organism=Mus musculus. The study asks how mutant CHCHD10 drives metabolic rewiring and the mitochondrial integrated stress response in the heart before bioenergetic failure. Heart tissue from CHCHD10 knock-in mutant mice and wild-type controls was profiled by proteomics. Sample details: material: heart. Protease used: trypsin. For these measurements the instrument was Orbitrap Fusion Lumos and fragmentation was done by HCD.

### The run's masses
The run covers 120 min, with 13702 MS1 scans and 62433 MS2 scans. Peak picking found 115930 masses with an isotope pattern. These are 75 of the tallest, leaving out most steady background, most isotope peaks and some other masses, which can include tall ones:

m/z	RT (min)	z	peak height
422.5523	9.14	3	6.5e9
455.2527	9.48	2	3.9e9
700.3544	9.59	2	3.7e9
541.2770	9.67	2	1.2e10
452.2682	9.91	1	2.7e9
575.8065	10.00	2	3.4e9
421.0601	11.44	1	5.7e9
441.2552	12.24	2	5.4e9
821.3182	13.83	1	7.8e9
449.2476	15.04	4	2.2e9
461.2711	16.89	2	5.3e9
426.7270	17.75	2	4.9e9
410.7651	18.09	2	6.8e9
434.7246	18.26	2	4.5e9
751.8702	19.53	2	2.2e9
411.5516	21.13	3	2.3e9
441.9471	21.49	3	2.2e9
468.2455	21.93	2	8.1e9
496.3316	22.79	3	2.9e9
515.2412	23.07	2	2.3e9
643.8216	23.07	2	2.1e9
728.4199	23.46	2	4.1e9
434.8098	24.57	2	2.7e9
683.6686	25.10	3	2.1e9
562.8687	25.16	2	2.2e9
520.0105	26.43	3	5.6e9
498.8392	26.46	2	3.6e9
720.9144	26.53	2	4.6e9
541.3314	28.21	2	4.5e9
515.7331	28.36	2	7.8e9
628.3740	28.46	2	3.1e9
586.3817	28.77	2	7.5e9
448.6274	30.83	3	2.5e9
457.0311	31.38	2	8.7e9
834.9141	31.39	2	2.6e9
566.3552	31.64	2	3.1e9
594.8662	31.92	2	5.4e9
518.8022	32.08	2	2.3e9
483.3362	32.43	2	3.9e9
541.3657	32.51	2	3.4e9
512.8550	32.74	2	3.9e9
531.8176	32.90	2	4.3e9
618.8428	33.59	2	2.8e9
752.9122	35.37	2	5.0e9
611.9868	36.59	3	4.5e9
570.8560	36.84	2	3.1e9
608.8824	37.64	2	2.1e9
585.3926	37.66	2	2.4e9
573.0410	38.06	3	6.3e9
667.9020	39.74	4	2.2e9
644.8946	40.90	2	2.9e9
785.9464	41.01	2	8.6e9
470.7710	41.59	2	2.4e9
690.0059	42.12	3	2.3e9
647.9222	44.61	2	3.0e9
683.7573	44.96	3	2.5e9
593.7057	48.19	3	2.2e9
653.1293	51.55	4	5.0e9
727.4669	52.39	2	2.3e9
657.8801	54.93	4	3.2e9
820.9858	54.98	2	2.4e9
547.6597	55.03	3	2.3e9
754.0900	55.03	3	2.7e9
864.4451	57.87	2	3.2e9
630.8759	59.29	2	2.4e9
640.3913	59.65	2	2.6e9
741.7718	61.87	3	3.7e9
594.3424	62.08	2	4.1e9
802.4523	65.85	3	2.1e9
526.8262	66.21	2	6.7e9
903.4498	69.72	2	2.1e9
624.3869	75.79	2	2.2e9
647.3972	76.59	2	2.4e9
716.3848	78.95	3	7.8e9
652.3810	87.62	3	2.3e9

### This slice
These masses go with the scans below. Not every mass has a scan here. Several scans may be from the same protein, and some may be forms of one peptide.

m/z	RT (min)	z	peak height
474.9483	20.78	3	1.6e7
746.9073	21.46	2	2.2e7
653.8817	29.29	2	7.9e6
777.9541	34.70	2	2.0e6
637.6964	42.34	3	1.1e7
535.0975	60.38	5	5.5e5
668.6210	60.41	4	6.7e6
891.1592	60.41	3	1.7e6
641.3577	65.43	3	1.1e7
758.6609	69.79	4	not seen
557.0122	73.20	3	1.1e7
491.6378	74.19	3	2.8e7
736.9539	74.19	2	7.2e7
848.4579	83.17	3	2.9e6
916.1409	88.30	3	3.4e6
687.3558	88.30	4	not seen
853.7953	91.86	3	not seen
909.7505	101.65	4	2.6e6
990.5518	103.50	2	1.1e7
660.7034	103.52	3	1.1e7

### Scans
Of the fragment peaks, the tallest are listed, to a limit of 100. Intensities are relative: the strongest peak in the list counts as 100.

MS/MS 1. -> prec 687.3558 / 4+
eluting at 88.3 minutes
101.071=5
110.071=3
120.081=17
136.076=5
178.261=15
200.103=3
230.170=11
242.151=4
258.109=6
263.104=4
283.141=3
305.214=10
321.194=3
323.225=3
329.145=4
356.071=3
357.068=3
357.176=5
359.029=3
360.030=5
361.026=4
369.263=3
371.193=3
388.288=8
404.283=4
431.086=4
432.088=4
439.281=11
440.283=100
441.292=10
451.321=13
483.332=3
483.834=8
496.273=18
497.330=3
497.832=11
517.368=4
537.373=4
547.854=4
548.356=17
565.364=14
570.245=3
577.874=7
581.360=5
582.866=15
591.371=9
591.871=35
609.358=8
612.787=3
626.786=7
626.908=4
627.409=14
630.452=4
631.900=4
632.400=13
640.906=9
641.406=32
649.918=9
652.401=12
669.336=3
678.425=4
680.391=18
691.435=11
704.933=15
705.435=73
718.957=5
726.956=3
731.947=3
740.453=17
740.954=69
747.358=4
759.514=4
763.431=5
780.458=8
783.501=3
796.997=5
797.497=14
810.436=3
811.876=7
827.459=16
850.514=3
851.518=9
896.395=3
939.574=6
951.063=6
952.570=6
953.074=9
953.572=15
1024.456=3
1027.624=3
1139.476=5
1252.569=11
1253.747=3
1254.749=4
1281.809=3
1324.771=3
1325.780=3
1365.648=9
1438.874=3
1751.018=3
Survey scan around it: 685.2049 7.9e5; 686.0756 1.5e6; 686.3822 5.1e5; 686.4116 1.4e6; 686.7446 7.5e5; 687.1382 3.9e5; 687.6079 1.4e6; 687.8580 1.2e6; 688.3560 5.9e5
Annotation: 101.07 [imm Q], 110.07 [imm H], 120.08 [imm F], 305.21 [cleaved tag], 357.18 [b3], 451.32 [y1], 565.36 [y2], 570.25 [b9²⁺], 626.79 [b10²⁺], 680.39 [y3], 747.36 [b12²⁺], 810.44 [y4-NH3], 811.88 [b13²⁺], 827.46 [y4], 1139.48 [b9], 1252.57 [b10], 1365.65 [b11]
Top hit: IDQLEC(+57.02)DHQLIQEALIFDNK(+304.21) 0.90

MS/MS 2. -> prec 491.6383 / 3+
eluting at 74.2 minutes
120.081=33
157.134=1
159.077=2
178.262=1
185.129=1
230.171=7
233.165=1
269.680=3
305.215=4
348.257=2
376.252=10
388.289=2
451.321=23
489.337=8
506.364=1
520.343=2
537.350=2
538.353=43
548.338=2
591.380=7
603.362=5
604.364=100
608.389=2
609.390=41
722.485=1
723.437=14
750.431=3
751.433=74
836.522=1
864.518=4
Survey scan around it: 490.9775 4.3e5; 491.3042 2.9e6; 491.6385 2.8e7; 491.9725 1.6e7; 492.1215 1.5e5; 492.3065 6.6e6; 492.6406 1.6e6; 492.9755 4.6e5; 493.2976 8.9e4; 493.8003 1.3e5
Annotation: 120.08 [imm F], 157.13 [internal IA-CO], 159.08 [internal AS], 185.13 [internal IA], 269.68 [y2²⁺], 305.22 [cleaved tag], 348.26 [a1], 376.25 [b1], 451.32 [y1], 489.34 [b2], 520.34 [y2-H2O], 538.35 [y2], 591.38 [y3-H2O], 604.36 [b3], 609.39 [y3], 723.44 [a4], 751.43 [b4], 836.52 [a5], 864.52 [b5]
Top hit: (+304.21)-ALDFIASK(+304.21) 0.99

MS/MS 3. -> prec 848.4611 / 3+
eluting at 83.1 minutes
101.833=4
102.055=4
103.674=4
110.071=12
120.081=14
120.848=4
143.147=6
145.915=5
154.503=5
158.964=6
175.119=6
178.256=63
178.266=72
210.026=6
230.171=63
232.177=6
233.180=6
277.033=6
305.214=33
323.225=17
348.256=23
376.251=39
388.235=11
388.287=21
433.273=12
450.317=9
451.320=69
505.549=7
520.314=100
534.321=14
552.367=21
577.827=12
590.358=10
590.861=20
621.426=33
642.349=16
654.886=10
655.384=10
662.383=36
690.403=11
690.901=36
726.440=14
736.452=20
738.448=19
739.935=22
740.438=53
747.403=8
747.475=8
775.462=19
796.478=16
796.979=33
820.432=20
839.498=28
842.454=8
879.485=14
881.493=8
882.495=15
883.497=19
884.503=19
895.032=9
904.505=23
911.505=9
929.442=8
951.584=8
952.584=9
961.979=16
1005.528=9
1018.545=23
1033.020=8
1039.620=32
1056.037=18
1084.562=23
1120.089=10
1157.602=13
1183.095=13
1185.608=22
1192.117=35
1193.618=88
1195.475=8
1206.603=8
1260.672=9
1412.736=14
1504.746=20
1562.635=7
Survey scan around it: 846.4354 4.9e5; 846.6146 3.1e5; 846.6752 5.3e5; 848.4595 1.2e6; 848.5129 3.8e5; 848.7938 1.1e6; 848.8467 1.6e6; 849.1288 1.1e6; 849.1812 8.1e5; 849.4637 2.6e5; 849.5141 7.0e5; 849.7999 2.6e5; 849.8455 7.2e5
Annotation: 102.06 [imm E], 120.08 [imm F], 305.21 [cleaved tag], 348.26 [a1], 376.25 [b1], 433.27 [b2], 451.32 [y1], 520.31 [y6²⁺], 534.32 [b3], 577.83 [y7²⁺], 621.43 [y3], 642.35 [y8²⁺], 662.38 [b4], 736.45 [y4], 775.46 [b5], 820.43 [y11²⁺], 842.45 [precursor-H2O³⁺], 904.51 [b6], 961.98 [b14²⁺], 1005.53 [y14²⁺], 1018.55 [b7], 1039.62 [y6], 1084.56 [y16²⁺], 1260.67 [b9], 1412.74 [y9], 1504.75 [b11]
Top hit: (+304.21)-AGTQIENIEEDFRDGLK(+304.21) 0.99

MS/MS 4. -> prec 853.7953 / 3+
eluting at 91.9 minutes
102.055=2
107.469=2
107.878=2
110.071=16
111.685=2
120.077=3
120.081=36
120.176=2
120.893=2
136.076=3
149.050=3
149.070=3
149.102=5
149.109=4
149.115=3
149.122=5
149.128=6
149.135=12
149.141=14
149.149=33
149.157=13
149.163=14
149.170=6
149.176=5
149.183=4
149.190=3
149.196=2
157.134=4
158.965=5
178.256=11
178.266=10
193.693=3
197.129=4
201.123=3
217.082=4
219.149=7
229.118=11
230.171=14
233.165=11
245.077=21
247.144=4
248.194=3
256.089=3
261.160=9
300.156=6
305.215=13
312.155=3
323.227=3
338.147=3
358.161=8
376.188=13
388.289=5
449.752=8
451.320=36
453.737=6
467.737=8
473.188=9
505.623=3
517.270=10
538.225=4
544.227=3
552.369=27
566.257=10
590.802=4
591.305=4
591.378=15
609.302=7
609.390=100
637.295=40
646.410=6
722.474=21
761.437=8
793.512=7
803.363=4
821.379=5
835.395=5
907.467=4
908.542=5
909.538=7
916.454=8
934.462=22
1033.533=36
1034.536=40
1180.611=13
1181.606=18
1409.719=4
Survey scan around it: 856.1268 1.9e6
Annotation: no assignments
Top hit: no reliable match

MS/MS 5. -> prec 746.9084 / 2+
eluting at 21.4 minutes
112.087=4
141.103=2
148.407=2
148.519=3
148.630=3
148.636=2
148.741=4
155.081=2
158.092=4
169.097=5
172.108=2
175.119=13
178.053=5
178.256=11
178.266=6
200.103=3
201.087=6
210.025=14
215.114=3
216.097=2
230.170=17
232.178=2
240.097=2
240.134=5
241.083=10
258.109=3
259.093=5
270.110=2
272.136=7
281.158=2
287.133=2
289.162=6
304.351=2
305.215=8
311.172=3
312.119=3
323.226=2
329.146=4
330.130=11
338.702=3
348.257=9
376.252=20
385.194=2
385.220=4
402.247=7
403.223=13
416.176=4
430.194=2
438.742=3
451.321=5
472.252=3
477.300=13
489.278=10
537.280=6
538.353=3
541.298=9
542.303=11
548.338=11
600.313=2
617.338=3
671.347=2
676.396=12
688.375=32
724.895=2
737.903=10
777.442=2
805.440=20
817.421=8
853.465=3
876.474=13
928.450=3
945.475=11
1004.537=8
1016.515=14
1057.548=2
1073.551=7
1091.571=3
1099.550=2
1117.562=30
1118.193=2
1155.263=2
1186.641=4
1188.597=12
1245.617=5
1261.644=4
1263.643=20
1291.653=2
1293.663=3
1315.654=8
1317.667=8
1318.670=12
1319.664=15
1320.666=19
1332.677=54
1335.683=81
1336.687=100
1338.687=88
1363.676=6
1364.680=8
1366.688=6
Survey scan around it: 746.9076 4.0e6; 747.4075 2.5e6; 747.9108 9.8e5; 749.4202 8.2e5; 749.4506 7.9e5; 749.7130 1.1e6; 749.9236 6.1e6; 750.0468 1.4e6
Annotation: 112.09 [imm R-NH3], 158.09 [y1-NH3], 175.12 [y1], 215.11 [y2-NH3], 272.14 [y3-NH3], 287.13 [internal AQS], 289.16 [y3], 305.22 [cleaved tag], 329.15 [internal AQE], 348.26 [a1], 376.25 [b1], 385.22 [y4-NH3], 402.25 [y4], 416.18 [internal EAQS], 430.19 [internal TAQE], 472.25 [y5-NH3], 477.30 [b2], 489.28 [y5], 548.34 [b3], 600.31 [y6-NH3], 617.34 [y6], 671.35 [y7-NH3], 676.40 [b4], 688.38 [y7], 737.90 [precursor-H2O²⁺], 777.44 [a5], 805.44 [b5], 817.42 [y8], 876.47 [b6], 928.45 [y9-NH3], 945.48 [y9], 1004.54 [b7], 1016.52 [y10], 1073.55 [b8-H2O], 1091.57 [b8], 1099.55 [y11-H2O], 1117.56 [y11], 1186.64 [b9-H2O]
Top hit: (+304.21)-ATAQEAQSLGGR 0.99

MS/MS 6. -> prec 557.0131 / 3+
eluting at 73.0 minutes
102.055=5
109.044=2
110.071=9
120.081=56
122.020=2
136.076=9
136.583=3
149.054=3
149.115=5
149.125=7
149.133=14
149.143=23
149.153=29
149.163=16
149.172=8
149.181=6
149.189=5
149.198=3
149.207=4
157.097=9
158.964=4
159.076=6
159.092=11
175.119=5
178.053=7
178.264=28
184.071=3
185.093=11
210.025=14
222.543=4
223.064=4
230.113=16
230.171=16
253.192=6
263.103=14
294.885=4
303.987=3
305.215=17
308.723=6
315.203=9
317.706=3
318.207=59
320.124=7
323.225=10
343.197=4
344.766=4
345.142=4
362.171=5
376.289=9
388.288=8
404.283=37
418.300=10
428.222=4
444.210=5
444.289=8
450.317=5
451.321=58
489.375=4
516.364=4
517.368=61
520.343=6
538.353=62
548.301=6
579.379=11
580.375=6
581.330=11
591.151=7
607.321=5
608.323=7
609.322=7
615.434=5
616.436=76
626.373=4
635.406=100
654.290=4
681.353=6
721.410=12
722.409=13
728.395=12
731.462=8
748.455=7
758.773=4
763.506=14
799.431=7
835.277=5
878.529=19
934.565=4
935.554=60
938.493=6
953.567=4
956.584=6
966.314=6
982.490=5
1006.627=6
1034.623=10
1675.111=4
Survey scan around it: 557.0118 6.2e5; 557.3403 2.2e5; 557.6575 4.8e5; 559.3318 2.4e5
Annotation: 120.08 [imm F], 157.10 [internal GV], 185.09 [internal PS], 263.10 [internal FD], 305.22 [cleaved tag], 318.21 [y3²⁺], 320.12 [internal FDG], 362.17 [internal VFD], 376.29 [a1], 404.28 [b1], 451.32 [y1], 489.38 [a2], 517.37 [b2], 520.34 [y2-H2O], 538.35 [y2], 616.44 [b3], 635.41 [y3], 763.51 [b4], 878.53 [b5], 935.55 [b6], 1006.63 [a7], 1034.62 [b7]
Top hit: (+304.21)-VIVFDGVPSK(+304.21) 0.99

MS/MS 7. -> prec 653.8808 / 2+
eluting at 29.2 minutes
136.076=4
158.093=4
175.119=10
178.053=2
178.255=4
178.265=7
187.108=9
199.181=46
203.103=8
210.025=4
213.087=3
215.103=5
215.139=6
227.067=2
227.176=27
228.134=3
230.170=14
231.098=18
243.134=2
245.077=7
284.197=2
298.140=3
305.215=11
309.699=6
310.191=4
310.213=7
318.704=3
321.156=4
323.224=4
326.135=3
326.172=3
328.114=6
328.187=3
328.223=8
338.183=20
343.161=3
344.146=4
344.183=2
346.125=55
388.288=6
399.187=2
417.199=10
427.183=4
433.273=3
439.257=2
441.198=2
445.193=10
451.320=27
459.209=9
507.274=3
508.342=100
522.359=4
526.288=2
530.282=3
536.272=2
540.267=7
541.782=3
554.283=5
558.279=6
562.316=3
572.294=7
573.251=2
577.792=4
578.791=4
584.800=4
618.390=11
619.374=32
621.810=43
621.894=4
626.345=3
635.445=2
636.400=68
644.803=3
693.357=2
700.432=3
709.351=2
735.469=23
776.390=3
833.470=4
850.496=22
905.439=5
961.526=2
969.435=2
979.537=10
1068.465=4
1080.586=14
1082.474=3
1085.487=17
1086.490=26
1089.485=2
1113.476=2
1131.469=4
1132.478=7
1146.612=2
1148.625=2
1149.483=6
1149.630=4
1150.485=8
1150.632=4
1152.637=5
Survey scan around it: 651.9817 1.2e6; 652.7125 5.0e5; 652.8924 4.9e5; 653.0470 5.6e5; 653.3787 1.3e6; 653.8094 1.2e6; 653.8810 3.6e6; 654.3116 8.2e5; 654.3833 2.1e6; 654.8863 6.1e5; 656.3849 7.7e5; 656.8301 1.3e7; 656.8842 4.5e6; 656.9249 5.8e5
Annotation: 187.11 [internal DV-CO], 199.18 [a2], 203.10 [internal TE-CO], 213.09 [internal TE-H2O], 215.10 [internal DV], 215.14 [internal IT], 227.07 [internal ED-H2O], 227.18 [b2], 228.13 [internal VQ], 231.10 [internal TE], 245.08 [internal ED], 305.22 [cleaved tag], 310.21 [b3-H2O], 326.14 [internal EDV-H2O], 326.17 [internal ITE-H2O], 328.11 [internal TED-H2O], 328.22 [b3], 343.16 [internal DVQ], 344.15 [internal EDV], 344.18 [internal ITE], 346.13 [internal TED], 439.26 [b4-H2O], 445.19 [internal TEDV], 451.32 [y1], 459.21 [internal ITED], 508.34 [y2], 554.28 [b5-H2O], 572.29 [b5], 618.39 [y3-H2O], 619.37 [y3-NH3], 636.40 [y3], 735.47 [y4], 833.47 [y5-NH3], 850.50 [y5], 961.53 [y6-H2O], 979.54 [y6], 1080.59 [y7]
Top hit: LITEDVQGK(+304.21) 0.99

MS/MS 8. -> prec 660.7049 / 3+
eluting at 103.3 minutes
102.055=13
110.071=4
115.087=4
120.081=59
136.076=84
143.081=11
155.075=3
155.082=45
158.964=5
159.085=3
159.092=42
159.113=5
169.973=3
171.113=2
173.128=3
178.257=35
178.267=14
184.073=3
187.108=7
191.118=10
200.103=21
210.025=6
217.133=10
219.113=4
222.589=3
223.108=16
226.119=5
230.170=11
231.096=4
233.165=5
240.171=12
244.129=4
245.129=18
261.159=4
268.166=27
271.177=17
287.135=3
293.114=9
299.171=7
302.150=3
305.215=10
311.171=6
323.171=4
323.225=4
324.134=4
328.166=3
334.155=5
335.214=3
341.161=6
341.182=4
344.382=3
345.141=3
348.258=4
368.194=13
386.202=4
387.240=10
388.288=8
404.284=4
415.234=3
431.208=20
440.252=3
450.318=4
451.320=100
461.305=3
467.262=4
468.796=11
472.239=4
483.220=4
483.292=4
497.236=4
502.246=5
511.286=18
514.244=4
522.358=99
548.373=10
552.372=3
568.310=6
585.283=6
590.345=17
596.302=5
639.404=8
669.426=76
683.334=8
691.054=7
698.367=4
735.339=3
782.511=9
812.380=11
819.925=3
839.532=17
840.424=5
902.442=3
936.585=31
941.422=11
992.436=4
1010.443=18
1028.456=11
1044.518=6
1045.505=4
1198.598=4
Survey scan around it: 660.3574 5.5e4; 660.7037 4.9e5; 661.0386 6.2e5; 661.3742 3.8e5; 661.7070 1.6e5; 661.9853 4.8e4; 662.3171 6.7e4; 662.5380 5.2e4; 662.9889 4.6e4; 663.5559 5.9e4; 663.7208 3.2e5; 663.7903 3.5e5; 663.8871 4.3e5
Annotation: 102.06 [imm E], 115.09 [a2], 120.08 [imm F], 143.08 [b2], 155.08 [internal PG], 159.09 [imm W], 159.11 [internal VS-CO], 171.11 [internal GL], 187.11 [internal VS], 191.12 [internal FA-CO], 200.10 [b3], 217.13 [internal PF-CO], 219.11 [internal FA], 226.12 [internal GVS-H2O], 233.17 [internal LF-CO], 244.13 [internal GVS], 245.13 [internal PF], 261.16 [internal LF], 268.17 [internal PGL], 271.18 [a4], 299.17 [b4], 305.22 [cleaved tag], 334.16 [internal FW], 335.21 [y3²⁺], 341.16 [internal WPG], 368.19 [b5-H2O], 386.20 [b5], 415.23 [internal PGLF], 431.21 [internal PFW], 451.32 [y1], 467.26 [b6-H2O], 468.80 [y6²⁺], 522.36 [y2], 585.28 [internal PFWPG], 596.30 [b7-H2O], 669.43 [y3], 698.37 [internal PFWPGL], 782.51 [y4], 839.53 [y5], 840.42 [b9-H2O], 936.59 [y6], 1044.52 [b10], 1198.60 [b12]
Top hit: AAGVSVEPFWPGLFAK(+304.21) 0.99

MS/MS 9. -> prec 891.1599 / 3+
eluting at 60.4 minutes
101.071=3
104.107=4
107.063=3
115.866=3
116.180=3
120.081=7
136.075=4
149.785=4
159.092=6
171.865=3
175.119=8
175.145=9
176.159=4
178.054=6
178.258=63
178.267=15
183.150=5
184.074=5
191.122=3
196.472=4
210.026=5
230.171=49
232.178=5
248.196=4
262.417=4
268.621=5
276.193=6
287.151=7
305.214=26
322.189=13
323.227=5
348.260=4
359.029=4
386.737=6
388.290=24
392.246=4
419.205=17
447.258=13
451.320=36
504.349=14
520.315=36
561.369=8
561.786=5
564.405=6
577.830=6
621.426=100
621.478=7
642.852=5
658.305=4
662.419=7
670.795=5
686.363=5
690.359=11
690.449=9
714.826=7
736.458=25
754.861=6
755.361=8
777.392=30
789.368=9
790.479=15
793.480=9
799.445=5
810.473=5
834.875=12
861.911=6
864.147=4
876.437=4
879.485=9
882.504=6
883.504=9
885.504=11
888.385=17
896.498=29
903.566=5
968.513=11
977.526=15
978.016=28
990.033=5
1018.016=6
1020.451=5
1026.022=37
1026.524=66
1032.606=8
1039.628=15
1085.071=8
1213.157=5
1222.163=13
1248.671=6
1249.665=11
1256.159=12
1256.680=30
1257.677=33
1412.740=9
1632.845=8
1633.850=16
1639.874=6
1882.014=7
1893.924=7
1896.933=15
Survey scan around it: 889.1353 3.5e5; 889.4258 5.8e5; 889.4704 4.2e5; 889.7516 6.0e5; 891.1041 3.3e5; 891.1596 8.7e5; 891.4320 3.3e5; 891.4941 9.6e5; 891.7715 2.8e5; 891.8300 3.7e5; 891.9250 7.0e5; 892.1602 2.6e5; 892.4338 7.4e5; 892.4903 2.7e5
Against scan 3, this peptide measures about 128.10 Da heavier. Recurring here: that scan's y1, y3, y4, y6, y6²⁺, y7²⁺ and y9. Shifted by that mass: scan 3's b1 to 504.35 (b2 here), b2 to 561.37 (b3 here), b3 to 662.42 (b4 here), b4 to 790.48 (b5 here), b5 to 903.57 (b6 here).
Annotation: 101.07 [imm Q], 120.08 [imm F], 305.21 [cleaved tag], 386.74 [b5-H2O²⁺], 419.21 [internal DFR], 451.32 [y1], 504.35 [b2], 520.32 [y6²⁺], 561.37 [b3], 564.41 [y2], 577.83 [y7²⁺], 621.43 [y3], 662.42 [b4], 736.46 [y4], 790.48 [b5], 876.44 [y12-NH3²⁺], 903.57 [b6], 968.51 [b14²⁺], 1026.02 [b15²⁺], 1026.52 [b15²⁺ 13C], 1032.61 [b7], 1039.63 [y6], 1412.74 [y9], 1632.85 [b12], 1633.85 [b12 13C], 1639.87 [y11], 1882.01 [y13]
Top hit: K(+304.21)AGTQIENIEEDFRDGLK(+304.21) 0.95

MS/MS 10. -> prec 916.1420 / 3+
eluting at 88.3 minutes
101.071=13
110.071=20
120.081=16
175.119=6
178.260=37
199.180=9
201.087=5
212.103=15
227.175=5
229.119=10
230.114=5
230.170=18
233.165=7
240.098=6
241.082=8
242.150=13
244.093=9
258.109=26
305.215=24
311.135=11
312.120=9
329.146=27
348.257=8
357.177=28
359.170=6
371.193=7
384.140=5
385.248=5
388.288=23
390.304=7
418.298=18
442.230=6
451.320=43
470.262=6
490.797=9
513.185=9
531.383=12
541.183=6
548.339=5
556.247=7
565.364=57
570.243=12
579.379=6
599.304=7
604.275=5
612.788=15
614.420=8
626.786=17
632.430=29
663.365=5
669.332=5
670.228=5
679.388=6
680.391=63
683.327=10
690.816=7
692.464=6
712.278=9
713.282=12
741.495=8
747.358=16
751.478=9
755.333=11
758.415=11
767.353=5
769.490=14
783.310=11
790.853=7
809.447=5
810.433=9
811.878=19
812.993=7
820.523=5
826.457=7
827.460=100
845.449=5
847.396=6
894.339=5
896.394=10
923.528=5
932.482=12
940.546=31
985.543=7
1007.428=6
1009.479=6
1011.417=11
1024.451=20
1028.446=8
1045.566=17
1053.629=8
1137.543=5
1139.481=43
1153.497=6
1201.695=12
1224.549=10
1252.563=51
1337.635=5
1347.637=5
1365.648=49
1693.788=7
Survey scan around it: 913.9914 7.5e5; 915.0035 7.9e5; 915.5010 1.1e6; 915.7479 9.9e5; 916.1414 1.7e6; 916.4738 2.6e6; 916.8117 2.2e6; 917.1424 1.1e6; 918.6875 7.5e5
Same neutral mass as scan 1, at another charge and at about the same time. Recurring here: that scan's b10²⁺, b11, b12²⁺, b13²⁺, y1, y2, y3 and y4.
Annotation: 101.07 [imm Q], 110.07 [imm H], 120.08 [imm F], 199.18 [internal LI-CO], 201.09 [internal EA], 227.18 [internal LI], 229.12 [b2], 230.11 [internal QE-CO], 240.10 [internal QE-H2O], 242.15 [internal QL], 244.09 [internal DQ], 258.11 [internal QE], 305.22 [cleaved tag], 311.14 [internal QEA-H2O], 329.15 [internal QEA], 357.18 [b3], 371.19 [internal QLE], 442.23 [internal IQEA], 451.32 [y1], 470.26 [b4], 541.18 [internal C(+57.02)DHQ], 548.34 [y2-NH3], 565.36 [y2], 570.24 [b9²⁺], 599.30 [b5], 626.79 [b10²⁺], 663.37 [y3-NH3], 680.39 [y3], 683.33 [b11²⁺], 747.36 [b12²⁺], 809.45 [y4-H2O], 810.43 [y4-NH3], 811.88 [b13²⁺], 827.46 [y4], 847.40 [b14²⁺], 940.55 [y5], 985.54 [y14-H2O²⁺], 1011.42 [b8], 1053.63 [y6], 1139.48 [b9], 1252.56 [b10], 1347.64 [b11-H2O], 1365.65 [b11], 1693.79 [b14]
Top hit: IDQLEC(+57.02)DHQLIQEALIFDNK(+304.21) 0.99

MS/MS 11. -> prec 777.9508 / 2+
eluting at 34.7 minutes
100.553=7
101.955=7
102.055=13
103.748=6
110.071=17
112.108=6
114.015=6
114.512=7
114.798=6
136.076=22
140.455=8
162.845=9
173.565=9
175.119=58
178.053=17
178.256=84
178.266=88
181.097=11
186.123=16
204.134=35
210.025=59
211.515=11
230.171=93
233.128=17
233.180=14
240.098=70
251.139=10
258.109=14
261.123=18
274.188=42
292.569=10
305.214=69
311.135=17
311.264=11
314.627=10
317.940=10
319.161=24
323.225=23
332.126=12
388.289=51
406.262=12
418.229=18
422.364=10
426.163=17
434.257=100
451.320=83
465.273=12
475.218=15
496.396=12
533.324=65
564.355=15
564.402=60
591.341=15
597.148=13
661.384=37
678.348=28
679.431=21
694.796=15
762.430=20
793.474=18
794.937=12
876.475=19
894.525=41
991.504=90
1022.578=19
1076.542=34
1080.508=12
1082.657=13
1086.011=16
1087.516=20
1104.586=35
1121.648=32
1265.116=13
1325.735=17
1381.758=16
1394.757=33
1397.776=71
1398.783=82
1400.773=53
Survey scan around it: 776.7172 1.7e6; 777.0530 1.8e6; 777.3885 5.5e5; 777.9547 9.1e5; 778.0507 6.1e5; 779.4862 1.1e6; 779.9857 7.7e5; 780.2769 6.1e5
Annotation: 102.06 [imm E], 305.21 [cleaved tag], 406.26 [a1], 434.26 [b1], 451.32 [y1], 533.32 [b2], 564.40 [y2], 661.38 [b3], 679.43 [y3], 762.43 [b4], 793.47 [y4], 876.48 [b5], 894.53 [y5], 991.50 [b6], 1022.58 [y6], 1104.59 [b7], 1121.65 [y7]
Top hit: (+304.21)-EVQTNDLK(+304.21) 0.99

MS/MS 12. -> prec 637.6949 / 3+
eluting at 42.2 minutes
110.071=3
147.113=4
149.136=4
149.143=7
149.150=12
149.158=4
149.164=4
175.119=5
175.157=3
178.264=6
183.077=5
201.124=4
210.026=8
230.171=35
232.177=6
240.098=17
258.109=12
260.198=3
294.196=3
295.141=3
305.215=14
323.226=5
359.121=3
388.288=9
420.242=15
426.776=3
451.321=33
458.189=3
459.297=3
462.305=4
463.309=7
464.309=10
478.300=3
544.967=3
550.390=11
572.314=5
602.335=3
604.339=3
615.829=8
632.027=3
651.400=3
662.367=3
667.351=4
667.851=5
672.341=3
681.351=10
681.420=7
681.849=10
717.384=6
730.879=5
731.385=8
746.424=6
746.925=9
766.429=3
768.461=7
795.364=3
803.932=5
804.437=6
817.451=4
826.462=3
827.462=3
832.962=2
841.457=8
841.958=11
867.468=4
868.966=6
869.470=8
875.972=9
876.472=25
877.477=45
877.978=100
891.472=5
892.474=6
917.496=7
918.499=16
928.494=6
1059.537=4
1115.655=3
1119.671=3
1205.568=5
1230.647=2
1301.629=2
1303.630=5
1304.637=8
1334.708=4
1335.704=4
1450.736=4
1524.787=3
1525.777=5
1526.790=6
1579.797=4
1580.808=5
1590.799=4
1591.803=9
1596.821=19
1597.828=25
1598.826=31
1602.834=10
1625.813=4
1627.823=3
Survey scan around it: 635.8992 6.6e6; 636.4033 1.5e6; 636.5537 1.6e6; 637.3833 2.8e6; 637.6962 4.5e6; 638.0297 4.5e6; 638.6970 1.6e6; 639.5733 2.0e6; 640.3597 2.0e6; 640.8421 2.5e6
Annotation: 305.22 [cleaved tag], 420.24 [b1], 426.78 [b2²⁺], 451.32 [y1], 550.39 [y2], 572.31 [b4²⁺], 615.83 [b5²⁺], 632.03 [precursor-NH3³⁺], 672.34 [b6-H2O²⁺], 681.35 [b6²⁺], 681.85 [b6²⁺ 13C], 730.88 [b7²⁺], 731.39 [b7²⁺ 13C], 746.42 [y7²⁺], 746.93 [y7²⁺ 13C], 768.46 [y4], 928.49 [y5], 1059.54 [y6], 1230.65 [b5]
Top hit: (+304.21)-DK(+304.21)MC(+57.02)SMVK(+304.21) 0.99

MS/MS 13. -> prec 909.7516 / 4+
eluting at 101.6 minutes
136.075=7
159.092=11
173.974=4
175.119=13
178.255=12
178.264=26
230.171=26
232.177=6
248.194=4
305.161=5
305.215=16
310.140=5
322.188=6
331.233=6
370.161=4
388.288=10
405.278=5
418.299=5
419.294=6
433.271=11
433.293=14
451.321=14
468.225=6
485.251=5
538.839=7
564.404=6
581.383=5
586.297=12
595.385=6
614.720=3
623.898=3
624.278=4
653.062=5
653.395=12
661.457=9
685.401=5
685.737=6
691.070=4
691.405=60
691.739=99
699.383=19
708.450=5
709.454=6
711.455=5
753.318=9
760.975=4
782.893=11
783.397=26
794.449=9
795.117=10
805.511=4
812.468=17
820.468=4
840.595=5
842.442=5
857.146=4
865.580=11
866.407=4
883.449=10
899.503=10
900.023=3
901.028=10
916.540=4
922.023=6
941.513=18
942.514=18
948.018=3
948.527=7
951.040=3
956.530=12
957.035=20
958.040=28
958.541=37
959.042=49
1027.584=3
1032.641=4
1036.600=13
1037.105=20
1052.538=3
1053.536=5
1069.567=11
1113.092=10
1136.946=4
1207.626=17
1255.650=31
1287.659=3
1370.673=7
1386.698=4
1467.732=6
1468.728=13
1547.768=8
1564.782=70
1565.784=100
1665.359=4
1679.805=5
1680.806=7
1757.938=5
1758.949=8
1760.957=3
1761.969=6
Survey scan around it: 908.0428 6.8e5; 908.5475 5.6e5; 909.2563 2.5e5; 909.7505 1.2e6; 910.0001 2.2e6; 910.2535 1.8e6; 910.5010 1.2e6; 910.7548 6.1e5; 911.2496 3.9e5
Annotation: 136.08 [imm Y], 159.09 [imm W], 175.12 [y1], 305.16 [y2-NH3], 305.22 [cleaved tag], 310.14 [internal DPP], 322.19 [y2], 405.28 [a1], 433.27 [b1], 433.29 [b2²⁺], 468.23 [y3-NH3], 485.25 [y3], 538.84 [b4²⁺], 586.30 [y4], 595.39 [b5²⁺], 614.72 [b8³⁺], 623.90 [b6²⁺], 624.28 [internal PPDWQ], 653.06 [b9³⁺], 653.40 [internal GK(+304.21)Y], 691.41 [b10³⁺], 691.74 [b10³⁺ 13C], 699.38 [y5], 753.32 [internal PPDWQE], 782.89 [y12²⁺], 794.45 [b13³⁺], 812.47 [y6], 865.58 [b2], 941.51 [y7], 942.51 [y7 13C], 1036.60 [b10²⁺], 1037.11 [b10²⁺ 13C], 1052.54 [y8-NH3], 1069.57 [y8], 1255.65 [y9], 1370.67 [y10], 1467.73 [y11], 1547.77 [y12-NH3], 1564.78 [y12], 1565.78 [y12 13C], 1679.81 [y13], 1680.81 [y13 13C]
Top hit: (+304.21)-QK(+304.21)PNLGK(+304.21)YDDPPDWQEILTYFR 0.99

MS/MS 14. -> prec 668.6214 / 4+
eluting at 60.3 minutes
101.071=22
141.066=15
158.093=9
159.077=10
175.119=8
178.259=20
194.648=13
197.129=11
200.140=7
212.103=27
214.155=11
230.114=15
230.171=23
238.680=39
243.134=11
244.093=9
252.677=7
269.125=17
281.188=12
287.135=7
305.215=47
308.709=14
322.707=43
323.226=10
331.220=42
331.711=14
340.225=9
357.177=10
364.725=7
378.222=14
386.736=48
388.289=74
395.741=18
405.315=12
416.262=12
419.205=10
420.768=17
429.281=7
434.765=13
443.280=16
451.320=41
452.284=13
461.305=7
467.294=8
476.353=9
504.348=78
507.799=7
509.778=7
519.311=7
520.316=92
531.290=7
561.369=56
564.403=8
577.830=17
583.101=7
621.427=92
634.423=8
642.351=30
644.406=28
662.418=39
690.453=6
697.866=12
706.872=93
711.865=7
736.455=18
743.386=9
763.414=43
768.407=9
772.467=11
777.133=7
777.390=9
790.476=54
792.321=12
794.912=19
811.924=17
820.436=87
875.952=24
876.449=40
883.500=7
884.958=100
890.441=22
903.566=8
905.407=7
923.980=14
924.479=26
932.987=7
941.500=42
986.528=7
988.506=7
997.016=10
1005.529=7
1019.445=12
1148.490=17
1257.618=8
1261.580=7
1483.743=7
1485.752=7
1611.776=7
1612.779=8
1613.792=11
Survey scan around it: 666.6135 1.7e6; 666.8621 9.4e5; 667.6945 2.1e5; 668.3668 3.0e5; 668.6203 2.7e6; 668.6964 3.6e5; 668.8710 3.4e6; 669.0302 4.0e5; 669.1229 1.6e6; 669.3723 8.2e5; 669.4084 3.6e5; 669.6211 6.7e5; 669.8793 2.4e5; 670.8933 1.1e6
Same neutral mass as scan 9, at another charge and at about the same time. Shared peaks include that scan's b5, b6, y1, y2, y3, y4, y6²⁺ and y7²⁺.
Annotation: 101.07 [imm Q], 141.07 [internal GT-H2O], 159.08 [internal GT], 212.10 [internal TQ-H2O], 230.11 [internal TQ], 243.13 [internal IE], 244.09 [internal EN], 252.68 [b2²⁺], 269.13 [internal GTQ-H2O], 281.19 [b3²⁺], 287.14 [internal GTQ], 305.22 [cleaved tag], 322.71 [b4-H2O²⁺], 331.71 [b4²⁺], 357.18 [internal IEN], 386.74 [b5-H2O²⁺], 395.74 [b5²⁺], 405.32 [a1], 419.21 [internal DFR], 443.28 [b6-H2O²⁺], 451.32 [y1], 452.28 [b6²⁺], 476.35 [a2], 504.35 [b2], 507.80 [b7-H2O²⁺], 520.32 [y6²⁺], 561.37 [b3], 564.40 [y2], 577.83 [y7²⁺], 621.43 [y3], 634.42 [a4], 642.35 [y8²⁺], 644.41 [b4-H2O], 662.42 [b4], 697.87 [y9-H2O²⁺], 706.87 [y9²⁺], 736.46 [y4], 763.41 [y10²⁺], 772.47 [b5-H2O], 790.48 [b5], 811.92 [y11-NH3²⁺], 820.44 [y11²⁺], 875.95 [y12-H2O²⁺], 876.45 [y12-NH3²⁺], 884.96 [y12²⁺], 903.57 [b6], 932.99 [y13-NH3²⁺], 941.50 [y13²⁺], 997.02 [y14-NH3²⁺], 1005.53 [y14²⁺]
Top hit: K(+304.21)AGTQIENIEEDFRDGLK(+304.21) 0.99

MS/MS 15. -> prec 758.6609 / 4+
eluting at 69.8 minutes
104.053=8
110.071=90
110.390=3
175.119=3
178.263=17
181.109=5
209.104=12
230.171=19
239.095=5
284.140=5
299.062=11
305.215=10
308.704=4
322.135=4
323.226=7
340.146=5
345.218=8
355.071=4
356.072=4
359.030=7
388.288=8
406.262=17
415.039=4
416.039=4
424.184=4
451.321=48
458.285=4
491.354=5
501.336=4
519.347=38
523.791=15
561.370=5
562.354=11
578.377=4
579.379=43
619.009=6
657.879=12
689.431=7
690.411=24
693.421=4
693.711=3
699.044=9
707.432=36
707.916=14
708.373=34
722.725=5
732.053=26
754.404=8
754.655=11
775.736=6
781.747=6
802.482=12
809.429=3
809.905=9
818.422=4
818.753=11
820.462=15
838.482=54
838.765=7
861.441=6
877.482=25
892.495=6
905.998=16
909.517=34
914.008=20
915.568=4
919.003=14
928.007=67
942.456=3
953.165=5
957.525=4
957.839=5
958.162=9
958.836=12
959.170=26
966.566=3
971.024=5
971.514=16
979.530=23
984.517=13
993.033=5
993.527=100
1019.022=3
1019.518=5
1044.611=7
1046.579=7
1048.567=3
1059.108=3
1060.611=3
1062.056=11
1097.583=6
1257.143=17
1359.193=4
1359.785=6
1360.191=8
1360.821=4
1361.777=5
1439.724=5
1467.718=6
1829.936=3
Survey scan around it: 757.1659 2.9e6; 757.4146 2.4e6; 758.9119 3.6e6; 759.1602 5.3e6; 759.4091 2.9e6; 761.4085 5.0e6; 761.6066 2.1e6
Annotation: 104.05 [imm M], 110.07 [imm H], 181.11 [internal HA-CO], 209.10 [internal HA], 284.14 [internal PW], 305.22 [cleaved tag], 340.15 [internal MHA], 406.26 [b1], 451.32 [y1], 491.35 [a2], 501.34 [b2-H2O], 519.35 [b2], 523.79 [y6²⁺], 561.37 [y2-H2O], 562.35 [y2-NH3], 579.38 [y2], 657.88 [b8²⁺], 689.43 [y3-H2O], 690.41 [y3-NH3], 707.43 [y3], 708.37 [b15³⁺], 732.05 [b16³⁺], 754.40 [precursor-NH3⁴⁺], 754.66 [precursor-NH3⁴⁺ 13C], 775.74 [b17³⁺], 802.48 [b4], 809.91 [y11²⁺], 818.42 [b18³⁺], 818.75 [b18³⁺ 13C], 820.46 [b11²⁺], 838.48 [y4], 877.48 [b12²⁺], 892.50 [y5-NH3], 909.52 [y5], 915.57 [b5], 919.00 [b13-H2O²⁺], 928.01 [b13²⁺], 984.52 [b14-H2O²⁺], 993.53 [b14²⁺], 1044.61 [b6], 1046.58 [y6], 1062.06 [b15²⁺], 1097.58 [b16²⁺], 1257.14 [y18²⁺]
Top hit: (+304.21)-TIPWLENRVPENTMHAMQQK(+304.21) 0.99

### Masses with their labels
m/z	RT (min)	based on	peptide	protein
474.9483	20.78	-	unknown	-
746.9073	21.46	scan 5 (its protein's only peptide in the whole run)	(+304.21)-ATAQEAQSLGGR	Dhrs1 (rests on one peptide)
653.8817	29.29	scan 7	LITEDVQGK(+304.21)	Rps3a
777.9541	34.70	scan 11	(+304.21)-EVQTNDLK(+304.21)	Rps3a
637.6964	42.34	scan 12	(+304.21)-DK(+304.21)MC(+57.02)SMVK(+304.21)	Rps3a
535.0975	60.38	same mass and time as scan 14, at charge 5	K(+304.21)AGTQIENIEEDFRDGLK(+304.21)	Actn1
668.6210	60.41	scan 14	K(+304.21)AGTQIENIEEDFRDGLK(+304.21)	Actn1
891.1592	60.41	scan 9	K(+304.21)AGTQIENIEEDFRDGLK(+304.21)	Actn1
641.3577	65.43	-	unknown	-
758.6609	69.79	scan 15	(+304.21)-TIPWLENRVPENTMHAMQQK(+304.21)	Actn1
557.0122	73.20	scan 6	(+304.21)-VIVFDGVPSK(+304.21)	Abce1
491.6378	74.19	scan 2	(+304.21)-ALDFIASK(+304.21)	Actn1 (or a close relative)
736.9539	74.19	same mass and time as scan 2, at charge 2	(+304.21)-ALDFIASK(+304.21)	Actn1 (or a close relative)
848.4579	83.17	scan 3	(+304.21)-AGTQIENIEEDFRDGLK(+304.21)	Actn1
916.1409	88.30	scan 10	IDQLEC(+57.02)DHQLIQEALIFDNK(+304.21)	Actn1
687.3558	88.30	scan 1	IDQLEC(+57.02)DHQLIQEALIFDNK(+304.21)	Actn1
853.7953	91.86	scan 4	unknown	-
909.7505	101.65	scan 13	(+304.21)-QK(+304.21)PNLGK(+304.21)YDDPPDWQEILTYFR	Abce1
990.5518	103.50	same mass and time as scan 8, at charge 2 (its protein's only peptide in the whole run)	AAGVSVEPFWPGLFAK(+304.21)	Rplp1 (rests on one peptide)
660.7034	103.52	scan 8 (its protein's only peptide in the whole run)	AAGVSVEPFWPGLFAK(+304.21)	Rplp1 (rests on one peptide)

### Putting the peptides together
- Scans 1, 2, 3, 9, 10, 14 and 15: 5 peptides of Alpha-actinin-1 (Actn1, Q7TPR4). These scans cover residues 47-64, 96-103, 293-312 and 685-704 of its 892 residues. 1 of the peptides could also come from a close relative.
- Scans 6 and 13: 2 peptides of ATP-binding cassette sub-family E member 1 (Abce1, P61222). These scans cover residues 127-148 and 532-541 of its 599 residues.
- Scans 7, 11 and 12: 3 peptides of Small ribosomal subunit protein eS1 (Rps3a, P97351). These scans cover residues 86-94, 108-115 and 175-182 of its 264 residues.